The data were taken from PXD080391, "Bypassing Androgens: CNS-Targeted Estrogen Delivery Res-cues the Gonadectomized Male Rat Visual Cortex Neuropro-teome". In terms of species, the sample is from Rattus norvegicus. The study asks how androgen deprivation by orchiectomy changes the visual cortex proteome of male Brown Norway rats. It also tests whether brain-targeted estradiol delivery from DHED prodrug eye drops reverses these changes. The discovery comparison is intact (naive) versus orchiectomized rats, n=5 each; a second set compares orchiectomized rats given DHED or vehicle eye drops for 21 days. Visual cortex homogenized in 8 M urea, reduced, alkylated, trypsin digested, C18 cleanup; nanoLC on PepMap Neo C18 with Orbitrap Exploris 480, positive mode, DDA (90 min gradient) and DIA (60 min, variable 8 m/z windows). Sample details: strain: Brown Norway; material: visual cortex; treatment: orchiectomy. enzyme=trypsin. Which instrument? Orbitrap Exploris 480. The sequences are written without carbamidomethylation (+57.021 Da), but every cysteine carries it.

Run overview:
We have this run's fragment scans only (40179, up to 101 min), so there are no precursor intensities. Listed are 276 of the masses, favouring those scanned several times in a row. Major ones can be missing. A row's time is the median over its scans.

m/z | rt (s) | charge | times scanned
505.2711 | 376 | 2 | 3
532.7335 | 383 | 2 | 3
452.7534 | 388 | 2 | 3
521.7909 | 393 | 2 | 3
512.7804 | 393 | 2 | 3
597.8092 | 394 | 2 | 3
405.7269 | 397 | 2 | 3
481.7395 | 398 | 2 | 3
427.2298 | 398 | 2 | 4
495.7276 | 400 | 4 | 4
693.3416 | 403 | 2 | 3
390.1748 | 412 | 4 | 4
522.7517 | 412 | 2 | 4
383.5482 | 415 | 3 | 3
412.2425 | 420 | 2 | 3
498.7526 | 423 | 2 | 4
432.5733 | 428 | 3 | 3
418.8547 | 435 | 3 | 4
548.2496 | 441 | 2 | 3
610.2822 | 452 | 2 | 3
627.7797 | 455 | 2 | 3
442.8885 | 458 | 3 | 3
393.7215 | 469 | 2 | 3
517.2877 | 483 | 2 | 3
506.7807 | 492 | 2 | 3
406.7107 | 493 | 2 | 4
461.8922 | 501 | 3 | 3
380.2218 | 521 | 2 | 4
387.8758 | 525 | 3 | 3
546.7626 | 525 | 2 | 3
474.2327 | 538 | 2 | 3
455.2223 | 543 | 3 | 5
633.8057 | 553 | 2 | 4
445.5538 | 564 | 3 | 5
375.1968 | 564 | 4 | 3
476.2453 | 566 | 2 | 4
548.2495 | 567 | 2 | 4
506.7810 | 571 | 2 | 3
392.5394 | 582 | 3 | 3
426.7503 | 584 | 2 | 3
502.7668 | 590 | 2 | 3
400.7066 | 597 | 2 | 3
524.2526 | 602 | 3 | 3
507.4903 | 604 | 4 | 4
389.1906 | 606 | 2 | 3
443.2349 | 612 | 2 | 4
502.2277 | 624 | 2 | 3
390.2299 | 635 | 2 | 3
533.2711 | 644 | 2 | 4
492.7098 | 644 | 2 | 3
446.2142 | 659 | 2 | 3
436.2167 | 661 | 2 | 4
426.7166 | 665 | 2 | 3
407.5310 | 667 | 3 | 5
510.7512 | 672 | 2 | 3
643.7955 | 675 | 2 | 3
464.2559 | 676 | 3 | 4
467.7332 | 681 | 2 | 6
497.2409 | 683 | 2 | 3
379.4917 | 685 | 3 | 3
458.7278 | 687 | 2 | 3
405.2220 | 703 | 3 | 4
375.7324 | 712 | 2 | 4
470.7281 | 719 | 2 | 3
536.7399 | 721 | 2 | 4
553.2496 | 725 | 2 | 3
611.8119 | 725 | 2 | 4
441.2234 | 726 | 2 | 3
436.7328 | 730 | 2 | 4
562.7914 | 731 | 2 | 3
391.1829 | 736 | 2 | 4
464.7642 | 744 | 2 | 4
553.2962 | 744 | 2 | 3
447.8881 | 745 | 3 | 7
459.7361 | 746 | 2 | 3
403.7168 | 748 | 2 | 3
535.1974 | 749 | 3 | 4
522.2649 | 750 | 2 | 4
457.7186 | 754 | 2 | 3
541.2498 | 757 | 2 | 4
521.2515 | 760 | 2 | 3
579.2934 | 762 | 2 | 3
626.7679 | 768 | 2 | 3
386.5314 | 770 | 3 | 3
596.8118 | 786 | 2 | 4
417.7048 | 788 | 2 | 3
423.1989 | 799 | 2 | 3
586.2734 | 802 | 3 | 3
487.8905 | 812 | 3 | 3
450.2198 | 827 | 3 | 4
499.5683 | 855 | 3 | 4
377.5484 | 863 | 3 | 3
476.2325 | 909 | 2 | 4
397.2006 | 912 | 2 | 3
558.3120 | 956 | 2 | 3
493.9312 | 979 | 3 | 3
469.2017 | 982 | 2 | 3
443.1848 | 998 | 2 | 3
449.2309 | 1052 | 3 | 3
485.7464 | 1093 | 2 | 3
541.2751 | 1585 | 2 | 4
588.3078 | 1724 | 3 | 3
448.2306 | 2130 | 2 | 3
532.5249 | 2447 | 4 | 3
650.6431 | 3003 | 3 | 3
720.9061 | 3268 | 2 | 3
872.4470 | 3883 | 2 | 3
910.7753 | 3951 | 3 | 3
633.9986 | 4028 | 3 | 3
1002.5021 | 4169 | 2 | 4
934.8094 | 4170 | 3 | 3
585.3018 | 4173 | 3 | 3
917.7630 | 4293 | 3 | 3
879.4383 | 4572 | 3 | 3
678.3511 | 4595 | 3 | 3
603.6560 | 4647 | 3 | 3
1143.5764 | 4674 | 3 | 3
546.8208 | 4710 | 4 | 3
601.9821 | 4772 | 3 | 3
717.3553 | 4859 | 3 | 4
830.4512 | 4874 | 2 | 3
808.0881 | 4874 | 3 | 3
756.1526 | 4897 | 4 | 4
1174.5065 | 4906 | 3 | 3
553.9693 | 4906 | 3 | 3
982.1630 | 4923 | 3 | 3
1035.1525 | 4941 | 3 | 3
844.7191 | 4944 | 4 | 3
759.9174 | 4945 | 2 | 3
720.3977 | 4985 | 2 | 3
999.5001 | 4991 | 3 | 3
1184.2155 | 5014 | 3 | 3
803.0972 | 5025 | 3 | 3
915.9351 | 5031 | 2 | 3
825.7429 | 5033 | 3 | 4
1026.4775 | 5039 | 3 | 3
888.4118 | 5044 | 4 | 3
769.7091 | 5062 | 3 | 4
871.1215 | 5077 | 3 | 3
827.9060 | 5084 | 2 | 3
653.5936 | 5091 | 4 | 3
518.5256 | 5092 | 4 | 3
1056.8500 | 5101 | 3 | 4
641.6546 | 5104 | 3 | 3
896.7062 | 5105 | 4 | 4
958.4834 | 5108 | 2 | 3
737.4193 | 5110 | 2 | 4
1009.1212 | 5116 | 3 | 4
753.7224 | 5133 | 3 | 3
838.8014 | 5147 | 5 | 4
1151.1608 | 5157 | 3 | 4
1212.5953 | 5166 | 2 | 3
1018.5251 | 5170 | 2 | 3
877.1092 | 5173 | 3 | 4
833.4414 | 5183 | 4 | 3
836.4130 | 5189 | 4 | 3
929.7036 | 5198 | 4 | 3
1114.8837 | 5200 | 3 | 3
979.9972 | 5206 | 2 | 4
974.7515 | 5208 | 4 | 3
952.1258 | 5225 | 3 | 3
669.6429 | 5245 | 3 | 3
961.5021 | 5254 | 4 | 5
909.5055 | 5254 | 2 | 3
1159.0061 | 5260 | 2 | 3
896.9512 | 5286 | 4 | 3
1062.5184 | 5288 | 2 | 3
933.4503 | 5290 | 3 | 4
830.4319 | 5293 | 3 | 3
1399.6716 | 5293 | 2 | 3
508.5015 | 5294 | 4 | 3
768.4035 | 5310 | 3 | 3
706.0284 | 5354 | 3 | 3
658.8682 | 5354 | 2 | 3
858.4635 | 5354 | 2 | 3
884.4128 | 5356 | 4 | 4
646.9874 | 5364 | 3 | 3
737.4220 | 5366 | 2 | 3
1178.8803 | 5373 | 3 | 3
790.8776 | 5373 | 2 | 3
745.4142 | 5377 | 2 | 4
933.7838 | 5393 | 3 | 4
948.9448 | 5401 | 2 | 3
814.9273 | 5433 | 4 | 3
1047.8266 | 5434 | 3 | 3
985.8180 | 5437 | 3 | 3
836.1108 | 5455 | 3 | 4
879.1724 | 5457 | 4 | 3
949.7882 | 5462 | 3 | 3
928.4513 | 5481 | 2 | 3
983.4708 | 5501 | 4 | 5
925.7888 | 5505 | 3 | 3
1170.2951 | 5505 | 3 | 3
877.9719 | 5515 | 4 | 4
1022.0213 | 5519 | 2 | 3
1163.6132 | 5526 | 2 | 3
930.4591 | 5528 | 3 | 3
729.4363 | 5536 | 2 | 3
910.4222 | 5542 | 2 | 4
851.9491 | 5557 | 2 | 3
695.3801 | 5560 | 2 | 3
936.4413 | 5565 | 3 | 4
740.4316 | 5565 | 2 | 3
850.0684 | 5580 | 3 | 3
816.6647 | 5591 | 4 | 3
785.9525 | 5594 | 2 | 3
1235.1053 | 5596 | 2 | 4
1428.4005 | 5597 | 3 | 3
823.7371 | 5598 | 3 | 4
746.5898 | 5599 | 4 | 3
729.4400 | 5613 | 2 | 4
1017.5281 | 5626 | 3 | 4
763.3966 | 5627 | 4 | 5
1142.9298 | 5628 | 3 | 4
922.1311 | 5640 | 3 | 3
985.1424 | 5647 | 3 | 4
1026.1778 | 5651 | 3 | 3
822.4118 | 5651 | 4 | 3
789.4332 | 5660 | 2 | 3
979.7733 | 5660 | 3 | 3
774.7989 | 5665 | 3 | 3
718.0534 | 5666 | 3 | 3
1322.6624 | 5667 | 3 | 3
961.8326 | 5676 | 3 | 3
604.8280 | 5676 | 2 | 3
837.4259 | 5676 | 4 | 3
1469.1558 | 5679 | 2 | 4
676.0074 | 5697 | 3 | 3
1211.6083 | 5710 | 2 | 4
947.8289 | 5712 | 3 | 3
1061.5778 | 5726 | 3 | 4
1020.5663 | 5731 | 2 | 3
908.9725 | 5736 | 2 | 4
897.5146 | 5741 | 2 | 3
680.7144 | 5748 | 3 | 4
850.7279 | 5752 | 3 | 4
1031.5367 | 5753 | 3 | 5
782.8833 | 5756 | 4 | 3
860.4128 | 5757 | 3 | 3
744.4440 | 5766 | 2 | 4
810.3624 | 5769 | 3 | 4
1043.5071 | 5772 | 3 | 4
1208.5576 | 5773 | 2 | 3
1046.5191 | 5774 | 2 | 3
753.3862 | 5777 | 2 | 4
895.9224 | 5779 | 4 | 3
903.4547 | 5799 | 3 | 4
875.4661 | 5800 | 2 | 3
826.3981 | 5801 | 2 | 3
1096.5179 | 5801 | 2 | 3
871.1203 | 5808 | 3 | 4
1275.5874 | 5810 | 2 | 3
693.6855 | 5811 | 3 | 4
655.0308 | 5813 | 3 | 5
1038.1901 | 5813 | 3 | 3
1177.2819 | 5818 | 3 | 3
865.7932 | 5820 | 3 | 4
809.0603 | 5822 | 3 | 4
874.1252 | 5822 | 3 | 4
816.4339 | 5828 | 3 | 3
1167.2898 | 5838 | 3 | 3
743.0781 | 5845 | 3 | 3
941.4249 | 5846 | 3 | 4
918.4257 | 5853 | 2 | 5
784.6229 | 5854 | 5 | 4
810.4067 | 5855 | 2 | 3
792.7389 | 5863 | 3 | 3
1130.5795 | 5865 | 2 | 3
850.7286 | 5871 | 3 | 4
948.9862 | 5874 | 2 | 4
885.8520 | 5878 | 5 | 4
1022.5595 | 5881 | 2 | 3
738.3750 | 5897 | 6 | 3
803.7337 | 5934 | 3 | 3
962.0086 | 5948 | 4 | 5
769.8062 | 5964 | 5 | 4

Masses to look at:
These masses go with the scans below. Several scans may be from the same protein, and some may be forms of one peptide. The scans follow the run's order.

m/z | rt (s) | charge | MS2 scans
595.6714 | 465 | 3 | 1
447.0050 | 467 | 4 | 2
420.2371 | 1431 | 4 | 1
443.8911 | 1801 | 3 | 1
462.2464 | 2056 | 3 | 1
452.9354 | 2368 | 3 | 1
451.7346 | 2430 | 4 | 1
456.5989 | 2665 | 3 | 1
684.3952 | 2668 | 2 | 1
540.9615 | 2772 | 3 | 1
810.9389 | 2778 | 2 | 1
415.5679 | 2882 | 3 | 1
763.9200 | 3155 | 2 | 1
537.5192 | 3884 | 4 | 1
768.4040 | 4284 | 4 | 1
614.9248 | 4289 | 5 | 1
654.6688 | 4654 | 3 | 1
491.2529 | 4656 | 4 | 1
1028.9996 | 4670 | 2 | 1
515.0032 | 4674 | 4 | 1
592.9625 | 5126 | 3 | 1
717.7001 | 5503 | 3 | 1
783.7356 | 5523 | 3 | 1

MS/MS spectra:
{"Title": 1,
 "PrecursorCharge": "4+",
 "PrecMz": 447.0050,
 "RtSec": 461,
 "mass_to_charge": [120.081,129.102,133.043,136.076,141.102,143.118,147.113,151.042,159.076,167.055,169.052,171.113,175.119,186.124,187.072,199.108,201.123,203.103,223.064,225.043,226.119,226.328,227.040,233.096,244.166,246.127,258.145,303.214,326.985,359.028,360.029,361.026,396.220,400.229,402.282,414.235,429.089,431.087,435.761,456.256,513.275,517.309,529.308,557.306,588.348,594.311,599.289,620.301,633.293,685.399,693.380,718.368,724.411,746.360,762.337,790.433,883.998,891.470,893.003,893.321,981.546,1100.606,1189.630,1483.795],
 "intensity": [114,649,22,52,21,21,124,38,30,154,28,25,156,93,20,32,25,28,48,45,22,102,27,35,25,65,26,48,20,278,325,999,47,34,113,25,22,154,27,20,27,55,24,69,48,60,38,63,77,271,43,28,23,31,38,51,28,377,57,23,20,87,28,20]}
Best hit: RPTTTKTEGKPADVKR [99%]
Protein: Microtubule-associated protein 4 (Map4, Q5M7W5)
Matched peaks: 685.399 (b6), 175.119 (y1), 402.282 (y3), 1100.606 (b10), 557.306 (b5), 893.003 (precursor(2+)), 517.309 (y4), 588.348 (y5), 303.214 (y2), 435.761 (y8(2+)), 529.308 (a5), 981.546 (y9-H2O), 456.256 (b4)

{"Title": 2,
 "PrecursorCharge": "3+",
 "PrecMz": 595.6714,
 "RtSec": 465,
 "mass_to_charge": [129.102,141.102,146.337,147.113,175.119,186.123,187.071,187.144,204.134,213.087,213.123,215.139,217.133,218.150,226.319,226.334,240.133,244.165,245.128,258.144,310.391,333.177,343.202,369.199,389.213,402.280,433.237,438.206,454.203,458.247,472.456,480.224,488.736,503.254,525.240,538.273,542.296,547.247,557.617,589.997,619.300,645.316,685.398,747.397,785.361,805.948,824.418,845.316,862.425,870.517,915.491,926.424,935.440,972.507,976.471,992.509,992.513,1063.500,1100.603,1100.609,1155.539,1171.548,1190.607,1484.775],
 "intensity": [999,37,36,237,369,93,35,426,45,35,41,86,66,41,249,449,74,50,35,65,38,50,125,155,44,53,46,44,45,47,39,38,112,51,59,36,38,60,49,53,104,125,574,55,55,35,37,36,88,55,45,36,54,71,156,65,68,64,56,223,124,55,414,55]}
The same neutral mass as scan 1, at another charge and at about the same time. The peaks in common include that scan's b6, b10, y1 and y3.
Best hit: RPTTTKTEGKPADVKR [90%]
Protein: Microtubule-associated protein 4 (Map4, Q5M7W5)
Matched peaks: 685.398 (b6), 175.119 (y1), 343.202 (b6(2+)), 972.507 (b9), 1100.603 (b10), 870.517 (y8), 589.997 (precursor-NH3(3+)), 402.280 (y3), 458.247 (b8(2+)), 915.491 (b8), 542.296 (b10-NH3(2+)), 805.948 (b15(2+))

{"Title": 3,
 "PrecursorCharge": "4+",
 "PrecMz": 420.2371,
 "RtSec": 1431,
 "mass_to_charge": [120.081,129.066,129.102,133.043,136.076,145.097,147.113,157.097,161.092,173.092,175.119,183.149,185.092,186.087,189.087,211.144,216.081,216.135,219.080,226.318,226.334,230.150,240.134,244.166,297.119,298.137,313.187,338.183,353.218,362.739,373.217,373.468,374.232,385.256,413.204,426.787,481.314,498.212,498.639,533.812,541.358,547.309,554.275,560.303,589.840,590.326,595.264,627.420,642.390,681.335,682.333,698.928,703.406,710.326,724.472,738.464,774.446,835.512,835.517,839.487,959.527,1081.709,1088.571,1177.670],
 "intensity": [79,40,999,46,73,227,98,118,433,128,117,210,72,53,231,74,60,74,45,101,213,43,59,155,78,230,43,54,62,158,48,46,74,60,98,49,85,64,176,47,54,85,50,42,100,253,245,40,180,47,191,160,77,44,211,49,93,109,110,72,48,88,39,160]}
Best hit: TSPSKPSSAPALRPGPK [90%]
Protein: Microtubule-associated protein 4 (Map4, Q5M7W5)
Matched peaks: 129.102 (y1-H2O), 161.092 (a2), 189.087 (b2), 1177.670 (y12), 244.166 (y2), 835.517 (y8), 147.113 (y1), 738.464 (y7), 373.217 (y15(4+)), 373.468 (y15(4+) iso1)

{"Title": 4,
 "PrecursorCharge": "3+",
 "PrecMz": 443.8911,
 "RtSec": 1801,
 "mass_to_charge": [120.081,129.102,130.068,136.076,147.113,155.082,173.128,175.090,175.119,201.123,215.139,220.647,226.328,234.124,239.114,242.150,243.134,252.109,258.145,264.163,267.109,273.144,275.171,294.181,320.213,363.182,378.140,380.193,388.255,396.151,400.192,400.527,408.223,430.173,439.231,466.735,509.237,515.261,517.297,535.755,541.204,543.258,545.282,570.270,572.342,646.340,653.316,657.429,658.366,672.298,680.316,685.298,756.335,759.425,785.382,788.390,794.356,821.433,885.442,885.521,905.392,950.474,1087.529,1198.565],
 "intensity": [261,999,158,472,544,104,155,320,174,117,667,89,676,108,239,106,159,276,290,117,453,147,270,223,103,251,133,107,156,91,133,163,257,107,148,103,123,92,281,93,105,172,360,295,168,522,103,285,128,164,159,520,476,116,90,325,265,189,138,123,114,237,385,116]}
Best hit: LEHEYIHNFK [99%]
Protein: Microtubule-associated protein RP/EB family member 3 (Mapre3, Q5XIT1) (or a close relative)
Matched peaks: 129.102 (y1-H2O), 215.139 (a2), 147.113 (y1), 136.076 (imm. Y), 1087.529 (y8), 545.282 (y4), 120.081 (imm. F), 408.223 (y3), 363.182 (y8(3+)), 950.474 (y7), 294.181 (y2), 821.433 (y6), 543.258 (internal HEYI), 672.298 (b5), 243.134 (b2), 273.144 (y4(2+)), 378.140 (internal EHE-H2O), 658.366 (y5), 509.237 (b4), 1198.565 (y9-H2O), 430.173 (internal HEY), 380.193 (b3), 466.735 (y7-H2O(2+)), 535.755 (y8-NH3(2+)), 396.151 (internal EHE), 785.382 (b6)

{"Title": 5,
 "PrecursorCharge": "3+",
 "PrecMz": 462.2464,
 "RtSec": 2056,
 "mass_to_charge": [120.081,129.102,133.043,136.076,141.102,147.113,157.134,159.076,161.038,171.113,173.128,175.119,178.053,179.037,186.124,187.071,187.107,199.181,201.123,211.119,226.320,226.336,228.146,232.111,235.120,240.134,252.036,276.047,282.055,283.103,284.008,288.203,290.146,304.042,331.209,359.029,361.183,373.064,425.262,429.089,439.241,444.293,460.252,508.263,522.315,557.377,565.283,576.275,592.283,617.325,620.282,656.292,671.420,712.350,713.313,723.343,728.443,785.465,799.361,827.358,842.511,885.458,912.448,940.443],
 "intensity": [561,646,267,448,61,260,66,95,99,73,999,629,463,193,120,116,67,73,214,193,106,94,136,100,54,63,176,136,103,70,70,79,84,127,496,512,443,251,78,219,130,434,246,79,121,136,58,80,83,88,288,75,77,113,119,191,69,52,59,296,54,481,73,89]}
Best hit: ARPNCGGNLLGVR as its M+1 isotope [90%]
Protein: Aggrecan core protein (Acan, P07897)
Matched peaks: 175.119 (y1), 331.209 (y3), 444.293 (y4), 827.358 (b8), 133.043 (imm. C(cam)), 211.119 (b2-NH3), 228.146 (b2), 557.377 (y5), 439.241 (b4), 713.313 (b7), 940.443 (b9), 671.420 (y6), 656.292 (b6), 912.448 (a9), 728.443 (y7), 799.361 (a8), 785.465 (y8)

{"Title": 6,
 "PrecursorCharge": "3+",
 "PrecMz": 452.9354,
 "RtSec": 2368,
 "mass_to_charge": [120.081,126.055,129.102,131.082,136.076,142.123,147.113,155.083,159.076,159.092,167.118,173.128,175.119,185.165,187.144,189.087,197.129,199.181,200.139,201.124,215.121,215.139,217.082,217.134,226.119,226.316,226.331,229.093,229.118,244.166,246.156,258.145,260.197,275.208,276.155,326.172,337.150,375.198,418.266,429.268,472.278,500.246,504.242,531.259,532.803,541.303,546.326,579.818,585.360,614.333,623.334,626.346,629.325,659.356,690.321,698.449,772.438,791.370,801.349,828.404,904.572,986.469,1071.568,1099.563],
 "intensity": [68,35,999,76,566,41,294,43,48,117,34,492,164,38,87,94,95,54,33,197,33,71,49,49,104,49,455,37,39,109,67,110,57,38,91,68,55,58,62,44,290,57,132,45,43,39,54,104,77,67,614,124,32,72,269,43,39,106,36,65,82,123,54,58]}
Best hit: KMGVDKIIPVEK [90%]
Protein: Microtubule-associated protein RP/EB family member 3 (Mapre3, Q5XIT1)
Matched peaks: 129.102 (y1-H2O), 147.113 (y1), 472.278 (y4), 258.145 (y2-H2O), 276.155 (y2), 585.360 (y5), 659.356 (b6), 531.259 (b5), 698.449 (y6), 772.438 (b7)
Looks chimeric with: LTWEEAR, 2+, precursor 452.73. Ions: 175.119 (y1), 215.139 (b2), 246.156 (y2), 375.198 (y3), 504.242 (y4), 690.321 (y5), 791.370 (y6)

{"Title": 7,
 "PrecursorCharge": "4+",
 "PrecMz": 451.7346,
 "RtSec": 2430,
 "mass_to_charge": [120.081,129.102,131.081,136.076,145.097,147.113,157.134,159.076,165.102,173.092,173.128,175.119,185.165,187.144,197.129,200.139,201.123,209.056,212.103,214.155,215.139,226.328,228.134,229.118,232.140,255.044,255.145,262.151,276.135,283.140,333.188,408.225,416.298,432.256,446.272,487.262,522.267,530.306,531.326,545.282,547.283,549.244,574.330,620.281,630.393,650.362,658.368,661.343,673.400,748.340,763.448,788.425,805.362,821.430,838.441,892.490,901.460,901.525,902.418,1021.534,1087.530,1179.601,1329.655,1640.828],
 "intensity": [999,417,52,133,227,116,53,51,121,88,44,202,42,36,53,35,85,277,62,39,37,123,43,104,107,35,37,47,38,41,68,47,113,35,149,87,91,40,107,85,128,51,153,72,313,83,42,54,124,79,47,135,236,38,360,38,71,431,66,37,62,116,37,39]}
Relative to scan 4, the neutral mass is about 474.26 Da heavier. Recurring here: scan 4's y1, y3, y4, y5, y6 and y8.
Best hit: FQAKLEHEYIHNFK [99%]
Protein: Microtubule-associated protein RP/EB family member 3 (Mapre3, Q5XIT1) (or a close relative)
Matched peaks: 120.081 (imm. F), 129.102 (y1-H2O), 136.076 (imm. Y), 147.113 (y1), 545.282 (y4), 1087.530 (y8), 408.225 (y3), 658.368 (y5), 821.430 (y6), 276.135 (b2), 1329.655 (y10)

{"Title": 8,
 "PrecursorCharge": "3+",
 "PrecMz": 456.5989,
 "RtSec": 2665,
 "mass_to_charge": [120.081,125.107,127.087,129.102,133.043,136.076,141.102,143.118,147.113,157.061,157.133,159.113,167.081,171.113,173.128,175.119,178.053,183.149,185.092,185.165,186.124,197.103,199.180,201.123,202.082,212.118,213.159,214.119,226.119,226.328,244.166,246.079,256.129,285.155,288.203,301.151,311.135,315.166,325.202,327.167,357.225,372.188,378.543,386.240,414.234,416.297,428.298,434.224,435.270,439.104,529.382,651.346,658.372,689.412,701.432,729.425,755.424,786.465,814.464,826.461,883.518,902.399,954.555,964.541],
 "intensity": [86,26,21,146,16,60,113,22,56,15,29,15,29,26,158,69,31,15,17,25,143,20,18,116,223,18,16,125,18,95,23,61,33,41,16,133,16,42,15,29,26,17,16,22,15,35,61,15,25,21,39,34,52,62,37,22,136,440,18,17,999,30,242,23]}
Best hit: LSNVAPPCILRK [99%]
Protein: Microtubule-associated protein RP/EB family member 3 (Mapre3, Q5XIT1)
Matched peaks: 883.518 (y7), 786.465 (y6), 954.555 (y8), 202.082 (internal SN), 173.128 (a2), 129.102 (y1-H2O), 186.124 (internal NV-CO), 301.151 (internal SNV), 214.119 (internal NV), 201.123 (b2), 689.412 (y5), 147.113 (y1), 315.166 (b3), 285.155 (internal NVA), 529.382 (y4), 416.297 (y3), 171.113 (internal VA), 143.118 (internal VA-CO), 386.240 (a4), 372.188 (internal SNVA), 133.043 (imm. C(cam)), 414.234 (b4)

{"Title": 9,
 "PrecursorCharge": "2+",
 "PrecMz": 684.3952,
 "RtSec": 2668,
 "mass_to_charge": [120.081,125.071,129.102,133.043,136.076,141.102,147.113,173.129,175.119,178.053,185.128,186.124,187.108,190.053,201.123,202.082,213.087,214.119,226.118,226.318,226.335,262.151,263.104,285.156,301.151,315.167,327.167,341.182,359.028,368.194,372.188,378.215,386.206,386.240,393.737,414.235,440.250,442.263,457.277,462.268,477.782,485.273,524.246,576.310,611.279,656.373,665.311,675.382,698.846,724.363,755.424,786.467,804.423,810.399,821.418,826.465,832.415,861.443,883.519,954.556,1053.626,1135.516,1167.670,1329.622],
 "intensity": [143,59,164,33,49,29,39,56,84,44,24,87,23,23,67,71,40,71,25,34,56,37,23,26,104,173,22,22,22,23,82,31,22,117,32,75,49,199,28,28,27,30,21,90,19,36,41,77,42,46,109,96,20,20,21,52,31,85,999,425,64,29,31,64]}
Same neutral mass as scan 8, in a different charge state and at about the same time. The peaks in common include scan 8's b2, b3, b4, y1, y6, y7 and y8.
Best hit: LSNVAPPCILRK [99%]
Protein: Microtubule-associated protein RP/EB family member 3 (Mapre3, Q5XIT1)
Matched peaks: 883.519 (y7), 954.556 (y8), 442.263 (y7(2+)), 315.167 (b3), 129.102 (y1-H2O), 386.240 (a4), 301.151 (internal SNV), 786.467 (y6), 186.124 (internal NV-CO), 372.188 (internal SNVA), 414.235 (b4), 202.082 (internal SN), 214.119 (internal NV), 201.123 (b2), 1053.626 (y9), 173.129 (a2), 147.113 (y1), 133.043 (imm. C(cam)), 393.737 (y6(2+)), 1167.670 (y10), 485.273 (b5), 457.277 (a5), 477.782 (y8(2+)), 285.156 (internal NVA)

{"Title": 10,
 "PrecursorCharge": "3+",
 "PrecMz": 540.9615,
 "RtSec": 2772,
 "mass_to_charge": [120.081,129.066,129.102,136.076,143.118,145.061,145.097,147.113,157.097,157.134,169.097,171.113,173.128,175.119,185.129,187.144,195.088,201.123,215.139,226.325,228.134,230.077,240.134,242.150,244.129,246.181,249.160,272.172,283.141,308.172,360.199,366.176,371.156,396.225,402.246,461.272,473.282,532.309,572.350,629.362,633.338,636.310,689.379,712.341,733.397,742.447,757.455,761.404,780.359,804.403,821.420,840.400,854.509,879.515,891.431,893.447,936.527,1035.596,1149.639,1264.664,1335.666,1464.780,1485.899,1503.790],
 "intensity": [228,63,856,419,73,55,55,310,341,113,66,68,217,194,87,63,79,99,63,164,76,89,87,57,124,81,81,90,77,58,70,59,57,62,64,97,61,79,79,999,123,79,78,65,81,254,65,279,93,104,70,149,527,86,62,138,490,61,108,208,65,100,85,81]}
Best hit: VGSLDNVGHLPAGGTVK [99%]
Protein: Microtubule-associated protein 4 (Map4, Q5M7W5)
Matched peaks: 629.362 (y7), 129.102 (a2), 936.527 (y10), 157.097 (b2), 147.113 (y1), 761.404 (y16(2+)), 742.447 (y8), 173.128 (internal SL-CO), 1264.664 (y13), 244.129 (b3), 1149.639 (y12), 1464.780 (y15), 201.123 (internal SL), 461.272 (y5), 230.077 (internal DN), 1503.790 (y16-H2O), 246.181 (y2), 195.088 (internal GH), 532.309 (y6), 689.379 (y14(2+)), 283.141 (internal PAGG), 169.097 (internal PA), 129.066 (internal AG), 1035.596 (y11), 308.172 (internal GHL), 145.061 (internal GS)

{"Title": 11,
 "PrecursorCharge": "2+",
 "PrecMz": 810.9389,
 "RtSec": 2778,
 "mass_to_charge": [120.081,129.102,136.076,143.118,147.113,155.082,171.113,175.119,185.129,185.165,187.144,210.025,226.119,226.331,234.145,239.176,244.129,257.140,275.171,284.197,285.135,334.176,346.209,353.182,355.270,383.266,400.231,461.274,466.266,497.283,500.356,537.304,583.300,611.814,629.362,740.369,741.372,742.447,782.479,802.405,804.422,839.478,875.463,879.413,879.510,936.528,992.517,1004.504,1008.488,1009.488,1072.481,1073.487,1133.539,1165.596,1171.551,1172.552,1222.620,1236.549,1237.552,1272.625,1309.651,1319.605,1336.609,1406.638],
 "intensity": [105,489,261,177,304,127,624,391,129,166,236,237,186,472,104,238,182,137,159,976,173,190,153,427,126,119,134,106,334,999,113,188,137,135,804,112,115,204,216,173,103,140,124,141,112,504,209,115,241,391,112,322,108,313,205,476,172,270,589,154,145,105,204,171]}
The same neutral mass as scan 10, at another charge and at about the same time. The peaks in common include that scan's b3, y1, y5, y7, y8 and y10.
Best hit: VGSLDNVGHLPAGGTVK [90%]
Protein: Microtubule-associated protein 4 (Map4, Q5M7W5)
Matched peaks: 629.362 (y7), 936.528 (y10), 129.102 (a2), 147.113 (y1), 992.517 (b10), 742.447 (y8), 226.119 (b3-H2O), 244.129 (b3), 879.510 (y9), 461.274 (y5)
Looks chimeric with: VALVYGQM[+15.9949]NEPPGAR, 2+, precursor 809.41. Ions: 171.113 (b2), 175.119 (y1), 284.197 (b3), 383.266 (b4), 400.231 (y4), 497.283 (y5), 740.369 (y7), 1072.481 (y10)

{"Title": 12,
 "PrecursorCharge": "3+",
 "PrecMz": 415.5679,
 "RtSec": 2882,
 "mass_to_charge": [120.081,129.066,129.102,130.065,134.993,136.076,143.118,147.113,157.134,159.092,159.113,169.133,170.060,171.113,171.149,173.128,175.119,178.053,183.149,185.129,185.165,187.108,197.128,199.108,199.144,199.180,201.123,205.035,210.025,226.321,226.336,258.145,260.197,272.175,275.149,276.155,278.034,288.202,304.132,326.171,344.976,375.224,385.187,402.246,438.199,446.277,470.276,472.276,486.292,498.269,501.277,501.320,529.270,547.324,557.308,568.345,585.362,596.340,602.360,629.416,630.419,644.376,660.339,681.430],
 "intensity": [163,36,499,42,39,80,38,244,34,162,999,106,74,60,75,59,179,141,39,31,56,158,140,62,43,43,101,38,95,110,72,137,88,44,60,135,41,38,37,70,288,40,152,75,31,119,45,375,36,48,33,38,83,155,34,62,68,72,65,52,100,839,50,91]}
Compared with scan 6, this peptide measures about 112.10 Da lighter. The peaks in common include scan 6's y1, y2, y4 and y5. Moved by the same mass: that scan's b7 to 660.339 (b6 here).
Best hit: M[+15.9949]GVDKIIPVEK [99%]
Protein: Microtubule-associated protein RP/EB family member 3 (Mapre3, Q5XIT1)
Matched peaks: 129.102 (y1-H2O), 472.276 (y4), 147.113 (y1), 258.145 (y2-H2O), 276.155 (y2), 596.340 (b6-CH4SO), 585.362 (y5), 660.339 (b6), 375.224 (y3), 304.132 (b3)

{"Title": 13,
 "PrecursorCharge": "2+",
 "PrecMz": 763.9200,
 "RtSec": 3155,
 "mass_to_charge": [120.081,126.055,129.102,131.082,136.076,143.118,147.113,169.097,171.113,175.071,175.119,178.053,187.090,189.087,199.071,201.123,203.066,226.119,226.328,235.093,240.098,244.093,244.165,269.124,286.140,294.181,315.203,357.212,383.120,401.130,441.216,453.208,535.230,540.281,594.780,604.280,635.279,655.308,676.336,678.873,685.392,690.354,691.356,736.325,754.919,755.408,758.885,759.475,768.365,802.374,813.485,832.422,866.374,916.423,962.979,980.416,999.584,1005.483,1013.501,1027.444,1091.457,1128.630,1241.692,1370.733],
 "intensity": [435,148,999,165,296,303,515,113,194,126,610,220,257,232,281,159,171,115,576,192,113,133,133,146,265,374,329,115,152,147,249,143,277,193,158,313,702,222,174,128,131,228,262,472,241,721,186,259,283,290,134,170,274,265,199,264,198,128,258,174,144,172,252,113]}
Best hit: AVDLESVKEQLPAK [90%]
Protein: Microtubule-associated protein 4 (Map4, Q5M7W5)
Matched peaks: 129.102 (y1-H2O), 755.408 (precursor-NH3(2+)), 147.113 (y1), 315.203 (y3), 143.118 (a2), 286.140 (b3), 754.919 (precursor-H2O(2+)), 999.584 (y9), 171.113 (b2), 1128.630 (y10), 201.123 (y2-NH3), 813.485 (y7), 685.392 (y6), 678.873 (y12(2+)), 357.212 (internal VKE)

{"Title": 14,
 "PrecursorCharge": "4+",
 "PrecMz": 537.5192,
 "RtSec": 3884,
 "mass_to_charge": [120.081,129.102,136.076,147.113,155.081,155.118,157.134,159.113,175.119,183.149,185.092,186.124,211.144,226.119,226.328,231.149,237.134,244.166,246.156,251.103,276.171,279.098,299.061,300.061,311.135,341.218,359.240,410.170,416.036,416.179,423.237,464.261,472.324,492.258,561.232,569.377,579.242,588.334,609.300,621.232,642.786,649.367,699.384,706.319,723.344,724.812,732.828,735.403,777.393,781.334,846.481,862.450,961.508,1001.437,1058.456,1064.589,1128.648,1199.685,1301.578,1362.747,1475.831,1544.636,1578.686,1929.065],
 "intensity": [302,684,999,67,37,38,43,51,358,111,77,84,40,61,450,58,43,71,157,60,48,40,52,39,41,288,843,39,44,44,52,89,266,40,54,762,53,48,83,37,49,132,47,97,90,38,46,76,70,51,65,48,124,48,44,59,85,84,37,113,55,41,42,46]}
Best hit: KFFDANYDGKDYNPLLAR [99%]
Protein: Microtubule-associated protein RP/EB family member 3 (Mapre3, Q5XIT1)
Matched peaks: 136.076 (imm. Y), 359.240 (y3), 569.377 (y5), 175.119 (y1), 120.081 (imm. F), 472.324 (y4), 246.156 (y2), 961.508 (y8), 183.149 (internal PL-CO), 706.319 (b6-NH3), 723.344 (b6), 186.124 (internal GK), 609.300 (b5), 846.481 (y7), 251.103 (internal YD-CO), 423.237 (b3), 781.334 (b13-NH3(2+)), 642.786 (b11-NH3(2+)), 1001.437 (b8), 276.171 (b2), 732.828 (b12(2+)), 416.179 (internal DGKD), 1058.456 (b9), 1578.686 (b13), 211.144 (internal PL), 279.098 (internal YD), 410.170 (internal FFD), 1301.578 (b11)

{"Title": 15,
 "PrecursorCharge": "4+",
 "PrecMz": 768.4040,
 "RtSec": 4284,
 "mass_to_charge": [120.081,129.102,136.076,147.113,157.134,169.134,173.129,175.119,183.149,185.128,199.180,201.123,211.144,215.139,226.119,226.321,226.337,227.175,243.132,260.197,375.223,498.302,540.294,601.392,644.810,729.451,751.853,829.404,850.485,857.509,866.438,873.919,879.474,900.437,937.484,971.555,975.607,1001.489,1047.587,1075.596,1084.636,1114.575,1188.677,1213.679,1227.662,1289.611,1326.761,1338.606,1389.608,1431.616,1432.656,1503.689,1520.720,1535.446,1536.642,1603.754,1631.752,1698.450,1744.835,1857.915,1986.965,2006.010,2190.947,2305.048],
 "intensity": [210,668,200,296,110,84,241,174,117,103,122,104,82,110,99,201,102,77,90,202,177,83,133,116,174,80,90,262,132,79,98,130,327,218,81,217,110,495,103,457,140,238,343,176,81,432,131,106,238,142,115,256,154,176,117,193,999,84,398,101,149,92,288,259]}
Best hit: KNPPSARN[+0.9840]GGHEADAQILELNQQLLDLK [80%]; or KN[+0.9840]PPSARNGGHEADAQILELNQQLLDLK [5%]
The doubt is over which residue is modified.
Protein: Microtubule-associated protein RP/EB family member 3 (Mapre3, Q5XIT1)
Matched peaks, assuming the first: 1631.752 (b16), 129.102 (y1-H2O), 1744.835 (b17), 147.113 (y1), 1503.689 (b15), 971.555 (y8), 260.197 (y2), 1603.754 (a16), 375.223 (y3), 1213.679 (y10), 1986.965 (b19), 1084.636 (y9), 1326.761 (y11), 601.392 (y5), 1432.656 (b14), 1857.915 (b18), 226.119 (b2-NH3), 729.451 (y6), 857.509 (y7)

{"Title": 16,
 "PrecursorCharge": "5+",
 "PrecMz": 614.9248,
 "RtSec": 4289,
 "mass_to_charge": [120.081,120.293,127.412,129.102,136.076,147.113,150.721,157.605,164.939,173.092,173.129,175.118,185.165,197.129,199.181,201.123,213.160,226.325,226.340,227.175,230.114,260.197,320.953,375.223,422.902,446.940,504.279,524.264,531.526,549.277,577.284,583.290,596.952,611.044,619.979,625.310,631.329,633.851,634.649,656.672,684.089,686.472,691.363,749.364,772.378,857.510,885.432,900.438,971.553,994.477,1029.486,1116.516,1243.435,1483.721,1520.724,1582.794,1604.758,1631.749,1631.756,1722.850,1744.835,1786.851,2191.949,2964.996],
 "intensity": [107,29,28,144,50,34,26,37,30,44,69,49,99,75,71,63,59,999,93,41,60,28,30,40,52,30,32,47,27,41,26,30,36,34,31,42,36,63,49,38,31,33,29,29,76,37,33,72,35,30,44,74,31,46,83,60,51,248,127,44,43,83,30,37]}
Best hit: KNPPSARN[+0.9840]GGHEADAQILELNQQLLDLK [65%]; or KN[+0.9840]PPSARNGGHEADAQILELNQQLLDLK [15%]; or KNPPSARNGGHEADAQ[+0.9840]ILELNQQLLDLK [5%]
The doubt is over which residue is modified.
Protein: Microtubule-associated protein RP/EB family member 3 (Mapre3, Q5XIT1)
Matched peaks, assuming the first: 1631.749 (b16), 129.102 (y1-H2O), 1744.835 (b17), 375.223 (y3), 857.510 (y7), 971.553 (y8), 147.113 (y1), 619.979 (b18(3+)), 260.197 (y2)

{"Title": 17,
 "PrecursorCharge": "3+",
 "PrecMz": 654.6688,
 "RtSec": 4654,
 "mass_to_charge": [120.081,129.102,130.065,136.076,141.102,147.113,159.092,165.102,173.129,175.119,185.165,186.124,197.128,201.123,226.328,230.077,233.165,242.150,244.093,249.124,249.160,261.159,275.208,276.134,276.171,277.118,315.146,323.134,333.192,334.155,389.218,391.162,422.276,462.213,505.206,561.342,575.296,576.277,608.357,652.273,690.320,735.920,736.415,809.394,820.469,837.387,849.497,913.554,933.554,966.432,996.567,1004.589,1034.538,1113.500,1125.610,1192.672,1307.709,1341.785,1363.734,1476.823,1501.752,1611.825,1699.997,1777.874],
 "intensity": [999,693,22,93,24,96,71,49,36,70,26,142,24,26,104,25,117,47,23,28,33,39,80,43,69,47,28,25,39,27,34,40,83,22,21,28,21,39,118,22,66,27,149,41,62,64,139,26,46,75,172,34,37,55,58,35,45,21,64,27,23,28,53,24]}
Best hit: GKFQDNFEFIQWFKK [99%]
Protein: Microtubule-associated protein RP/EB family member 3 (Mapre3, Q5XIT1)
Matched peaks: 120.081 (imm. F), 129.102 (y1-H2O), 996.567 (y7), 736.415 (y5), 186.124 (b2), 849.497 (y6), 608.357 (y4), 233.165 (internal FI-CO), 147.113 (y1), 422.276 (y3), 275.208 (y2), 966.432 (b8), 159.092 (imm. W), 276.171 (internal KF), 690.320 (b6), 837.387 (b7), 1125.610 (y8), 1113.500 (b9), 242.150 (internal IQ), 277.118 (internal FE), 276.134 (internal FQ), 809.394 (a7), 391.162 (internal FQD), 261.159 (internal FI), 576.277 (b5), 333.192 (b3), 389.218 (internal FIQ), 249.124 (internal FE-CO), 315.146 (internal QW), 334.155 (internal WF), 230.077 (internal DN), 244.093 (internal QD), 1501.752 (y11), 462.213 (internal QWF), 505.206 (internal FQDN), 575.296 (internal FIQW)

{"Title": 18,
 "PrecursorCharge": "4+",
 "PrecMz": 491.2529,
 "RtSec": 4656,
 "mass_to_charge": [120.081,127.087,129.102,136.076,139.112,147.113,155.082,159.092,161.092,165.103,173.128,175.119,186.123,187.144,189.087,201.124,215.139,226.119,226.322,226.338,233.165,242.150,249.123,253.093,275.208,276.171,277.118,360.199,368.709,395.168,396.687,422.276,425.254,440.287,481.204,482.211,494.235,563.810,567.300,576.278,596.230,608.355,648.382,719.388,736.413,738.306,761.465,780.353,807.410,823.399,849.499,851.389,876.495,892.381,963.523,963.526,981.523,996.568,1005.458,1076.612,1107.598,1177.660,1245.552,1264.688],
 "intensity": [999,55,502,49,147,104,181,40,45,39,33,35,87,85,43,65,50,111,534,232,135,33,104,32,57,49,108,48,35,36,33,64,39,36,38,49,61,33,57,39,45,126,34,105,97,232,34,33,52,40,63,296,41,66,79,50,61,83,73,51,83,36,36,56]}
The same neutral mass as scan 17, in a different charge state and at about the same time. The peaks in common include scan 17's b5, y1, y2, y3, y4, y5, y6 and y7.
Best hit: GKFQDNFEFIQWFKK [99%]
Protein: Microtubule-associated protein RP/EB family member 3 (Mapre3, Q5XIT1)
Matched peaks: 120.081 (imm. F), 129.102 (y1-H2O), 608.355 (y4), 719.388 (y5-NH3), 147.113 (y1), 736.413 (y5), 186.123 (b2), 996.568 (y7), 1107.598 (y8-H2O), 422.276 (y3), 849.499 (y6), 275.208 (y2), 360.199 (y5-NH3(2+)), 159.092 (imm. W), 576.278 (b5), 425.254 (y6(2+)), 368.709 (y5(2+))

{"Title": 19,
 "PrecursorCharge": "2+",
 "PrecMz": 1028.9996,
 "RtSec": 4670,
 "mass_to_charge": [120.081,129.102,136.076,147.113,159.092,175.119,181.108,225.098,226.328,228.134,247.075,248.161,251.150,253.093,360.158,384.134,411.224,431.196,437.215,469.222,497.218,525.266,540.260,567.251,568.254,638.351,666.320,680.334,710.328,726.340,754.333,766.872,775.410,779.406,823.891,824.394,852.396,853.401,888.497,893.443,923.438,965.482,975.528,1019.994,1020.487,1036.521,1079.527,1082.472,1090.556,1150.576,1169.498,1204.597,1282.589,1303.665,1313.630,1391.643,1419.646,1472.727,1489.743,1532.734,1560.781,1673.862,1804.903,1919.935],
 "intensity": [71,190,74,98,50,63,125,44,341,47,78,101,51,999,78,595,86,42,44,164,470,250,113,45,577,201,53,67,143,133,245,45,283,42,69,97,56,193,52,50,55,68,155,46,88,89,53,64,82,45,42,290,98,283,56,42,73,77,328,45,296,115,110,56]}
Best hit: HDMLAWVNDSLHLNYTK [99%]
Protein: Microtubule-associated protein RP/EB family member 3 (Mapre3, Q5XIT1)
Matched peaks: 253.093 (b2), 384.134 (b3), 568.254 (b5), 497.218 (b4), 1489.743 (y12), 1560.781 (y13), 1204.597 (y10), 775.410 (y6), 1303.665 (y11), 525.266 (y4), 754.333 (b6), 638.351 (y5), 853.401 (b7), 129.102 (y1-H2O), 469.222 (a4), 975.528 (y8), 710.328 (b12(2+)), 726.340 (a6), 1673.862 (y14), 540.260 (a5), 1804.903 (y15), 248.161 (y2), 147.113 (y1), 1282.589 (b11), 824.394 (b14(2+) iso1), 1020.487 (precursor-NH3(2+)), 411.224 (y3), 1090.556 (y9), 247.075 (internal DM), 360.158 (internal DML), 1472.727 (y12-NH3), 136.076 (imm. Y), 1419.646 (b12), 823.891 (b14(2+)), 1082.472 (b9), 1919.935 (y16), 888.497 (y7), 251.150 (internal LH), 159.092 (imm. W), 228.134 (internal LN), 1019.994 (precursor-H2O(2+)), 766.872 (b13(2+)), 1532.734 (b13), 225.098 (a2), 1169.498 (b10), 431.196 (internal DMLA)

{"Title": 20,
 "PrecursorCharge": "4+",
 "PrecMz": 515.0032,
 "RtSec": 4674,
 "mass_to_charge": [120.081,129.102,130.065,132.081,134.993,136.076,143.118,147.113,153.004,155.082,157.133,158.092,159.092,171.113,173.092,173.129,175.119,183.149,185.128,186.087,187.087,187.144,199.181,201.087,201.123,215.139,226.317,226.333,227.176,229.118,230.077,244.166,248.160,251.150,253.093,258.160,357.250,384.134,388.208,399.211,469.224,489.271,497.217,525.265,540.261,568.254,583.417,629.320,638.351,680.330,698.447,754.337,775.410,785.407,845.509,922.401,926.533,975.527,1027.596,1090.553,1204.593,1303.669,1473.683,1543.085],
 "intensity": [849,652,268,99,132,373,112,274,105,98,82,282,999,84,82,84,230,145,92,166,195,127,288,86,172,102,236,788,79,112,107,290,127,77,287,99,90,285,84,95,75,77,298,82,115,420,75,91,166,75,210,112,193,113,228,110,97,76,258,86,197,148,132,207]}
Same neutral mass as scan 19, in a different charge state and at about the same time. The peaks in common include that scan's y2, y4, y5, y6, y8, y9, y10 and y11.
Best hit: HDMLAWVNDSLHLNYTK [99%]
Protein: Microtubule-associated protein RP/EB family member 3 (Mapre3, Q5XIT1)
Matched peaks: 159.092 (imm. W), 129.102 (y1-H2O), 568.254 (b5), 136.076 (imm. Y), 497.217 (b4), 253.093 (b2), 384.134 (b3), 147.113 (y1), 1204.593 (y10), 775.410 (y6), 638.351 (y5), 1303.669 (y11), 248.160 (y2), 540.261 (a5), 754.337 (b6), 1090.553 (y9), 388.208 (y6(2+)), 525.265 (y4), 975.527 (y8), 469.224 (a4)
Looks chimeric with: NAFDLLLPK, 2+, precursor 515.80. Ions: 186.087 (b2), 244.166 (y2), 357.250 (y3), 583.417 (y5), 698.447 (y6), 845.509 (y7)

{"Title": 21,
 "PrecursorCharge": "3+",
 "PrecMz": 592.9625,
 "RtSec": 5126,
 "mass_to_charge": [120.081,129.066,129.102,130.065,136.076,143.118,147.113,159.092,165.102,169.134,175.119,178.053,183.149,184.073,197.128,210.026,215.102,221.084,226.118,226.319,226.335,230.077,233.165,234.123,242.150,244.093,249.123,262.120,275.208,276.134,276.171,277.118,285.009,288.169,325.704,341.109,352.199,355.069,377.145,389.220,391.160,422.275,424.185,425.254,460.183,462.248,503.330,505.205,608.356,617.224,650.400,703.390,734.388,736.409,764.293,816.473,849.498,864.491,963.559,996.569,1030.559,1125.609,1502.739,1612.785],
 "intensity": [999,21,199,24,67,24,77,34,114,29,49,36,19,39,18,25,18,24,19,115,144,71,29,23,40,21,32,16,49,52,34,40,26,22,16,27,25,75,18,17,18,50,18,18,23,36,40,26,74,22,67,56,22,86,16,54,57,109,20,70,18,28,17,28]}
Compared with scan 18, the neutral mass is about 185.12 Da lighter. Recurring here: that scan's y1, y2, y3, y4, y5, y6, y6(2+) and y7. Moved by the same mass: scan 18's b5 to 391.160 (b3 here).
Best hit: FQDNFEFIQWFKK [99%]
Protein: Microtubule-associated protein RP/EB family member 3 (Mapre3, Q5XIT1)
Matched peaks: 120.081 (imm. F), 129.102 (y1-H2O), 736.409 (y5), 147.113 (y1), 608.356 (y4), 230.077 (internal DN), 996.569 (y7), 849.498 (y6), 276.134 (b2), 422.275 (y3), 275.208 (y2), 242.150 (internal IQ), 277.118 (internal FE), 462.248 (internal WFK), 159.092 (imm. W), 276.171 (internal FK), 249.123 (internal FE-CO), 1125.609 (y8), 505.205 (b4), 234.123 (internal NF-CO), 244.093 (internal QD), 424.185 (internal FEF), 377.145 (internal DNF), 391.160 (b3), 425.254 (y6(2+)), 389.220 (internal FIQ), 764.293 (b6-NH3), 262.120 (internal NF)

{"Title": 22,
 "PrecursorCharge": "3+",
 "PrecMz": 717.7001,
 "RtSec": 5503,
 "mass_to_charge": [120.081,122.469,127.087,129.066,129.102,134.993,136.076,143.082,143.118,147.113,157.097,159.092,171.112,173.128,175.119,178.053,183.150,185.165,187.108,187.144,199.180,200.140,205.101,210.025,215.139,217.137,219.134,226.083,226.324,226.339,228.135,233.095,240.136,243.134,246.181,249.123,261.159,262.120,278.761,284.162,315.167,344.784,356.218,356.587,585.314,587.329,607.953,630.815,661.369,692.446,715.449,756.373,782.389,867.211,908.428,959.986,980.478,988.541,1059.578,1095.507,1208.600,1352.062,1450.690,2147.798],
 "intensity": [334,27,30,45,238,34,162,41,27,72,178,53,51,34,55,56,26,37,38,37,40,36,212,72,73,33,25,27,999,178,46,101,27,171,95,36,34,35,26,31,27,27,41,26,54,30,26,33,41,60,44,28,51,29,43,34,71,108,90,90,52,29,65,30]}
Best hit: TMLELLNQLDGFDSRGDVK [90%]
Protein: 26S proteasome regulatory subunit 4 (Psmc1, P62193)
Matched peaks: 120.081 (imm. F), 129.102 (y1-H2O), 205.101 (a2), 233.095 (b2), 246.181 (y2), 1095.507 (y10), 147.113 (y1), 980.478 (y9), 1450.690 (y13), 1208.600 (y11), 782.389 (y14(2+)), 356.218 (internal LEL), 661.369 (y6)

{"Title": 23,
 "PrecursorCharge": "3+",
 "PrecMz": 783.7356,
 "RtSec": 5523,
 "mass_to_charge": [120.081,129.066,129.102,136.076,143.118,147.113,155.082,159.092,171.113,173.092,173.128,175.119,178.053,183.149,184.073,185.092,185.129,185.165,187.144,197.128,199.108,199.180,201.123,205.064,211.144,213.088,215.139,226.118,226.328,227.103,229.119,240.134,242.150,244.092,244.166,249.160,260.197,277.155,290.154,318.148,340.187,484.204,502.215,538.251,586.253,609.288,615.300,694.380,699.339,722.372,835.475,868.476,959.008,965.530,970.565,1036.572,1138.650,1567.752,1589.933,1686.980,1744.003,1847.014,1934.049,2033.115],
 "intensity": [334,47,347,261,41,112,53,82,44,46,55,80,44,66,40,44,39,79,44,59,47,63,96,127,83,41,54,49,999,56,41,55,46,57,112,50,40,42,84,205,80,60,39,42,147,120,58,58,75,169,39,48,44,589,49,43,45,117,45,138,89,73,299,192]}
Best hit: EAETALPIEMDLAPPEDVALPK [90%]
Protein: Microtubule-associated protein 4 (Map4, Q5M7W5)
Matched peaks: 965.530 (y9), 129.102 (y1-H2O), 244.166 (y2), 147.113 (y1), 484.204 (b5-H2O), 615.300 (b6), 868.476 (y8), 173.092 (a2), 1036.572 (y10), 502.215 (b5)

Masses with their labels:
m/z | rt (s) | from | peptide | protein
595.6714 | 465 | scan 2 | RPTTTKTEGKPADVKR | Map4
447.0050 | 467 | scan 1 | RPTTTKTEGKPADVKR | Map4
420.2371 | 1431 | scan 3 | TSPSKPSSAPALRPGPK | Map4
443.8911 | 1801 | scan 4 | LEHEYIHNFK | Mapre3 (or a close relative)
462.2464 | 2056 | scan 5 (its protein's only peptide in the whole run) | ARPNCGGNLLGVR as its M+1 isotope | Acan (rests on one peptide)
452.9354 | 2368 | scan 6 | KMGVDKIIPVEK | Mapre3
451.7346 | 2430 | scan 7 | FQAKLEHEYIHNFK | Mapre3 (or a close relative)
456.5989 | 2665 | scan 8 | LSNVAPPCILRK | Mapre3
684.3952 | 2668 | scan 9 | LSNVAPPCILRK | Mapre3
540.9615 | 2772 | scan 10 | VGSLDNVGHLPAGGTVK | Map4
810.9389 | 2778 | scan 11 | VGSLDNVGHLPAGGTVK | Map4
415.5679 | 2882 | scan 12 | M[+15.9949]GVDKIIPVEK | Mapre3
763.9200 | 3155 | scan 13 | AVDLESVKEQLPAK | Map4
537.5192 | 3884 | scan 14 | KFFDANYDGKDYNPLLAR | Mapre3
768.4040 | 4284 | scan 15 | KNPPSARN[+0.9840]GGHEADAQILELNQQLLDLK (site uncertain) | Mapre3
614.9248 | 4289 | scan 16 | KNPPSARN[+0.9840]GGHEADAQILELNQQLLDLK (site uncertain) | Mapre3
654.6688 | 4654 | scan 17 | GKFQDNFEFIQWFKK | Mapre3
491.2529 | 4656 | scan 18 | GKFQDNFEFIQWFKK | Mapre3
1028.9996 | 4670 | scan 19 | HDMLAWVNDSLHLNYTK | Mapre3
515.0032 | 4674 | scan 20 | HDMLAWVNDSLHLNYTK | Mapre3
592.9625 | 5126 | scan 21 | FQDNFEFIQWFKK | Mapre3
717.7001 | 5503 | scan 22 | TMLELLNQLDGFDSRGDVK | Psmc1
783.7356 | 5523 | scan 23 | EAETALPIEMDLAPPEDVALPK | Map4

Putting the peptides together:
- Scans 1, 2, 3, 10, 11, 13 and 23: 5 peptides of Microtubule-associated protein 4 (Map4, Q5M7W5). These scans cover residues 226-239, 354-375, 760-776, 807-822 and 976-992 of its 1057 residues.
- Scans 4, 6, 7, 8, 9, 12, 14, 15, 16, 17, 18, 19, 20 and 21: 10 peptides of Microtubule-associated protein RP/EB family member 3 (Mapre3, Q5XIT1). These scans cover residues 18-34, 63-76, 84-95, 99-130 and 175-213 of its 281 residues. 2 of the peptides could also come from a close relative.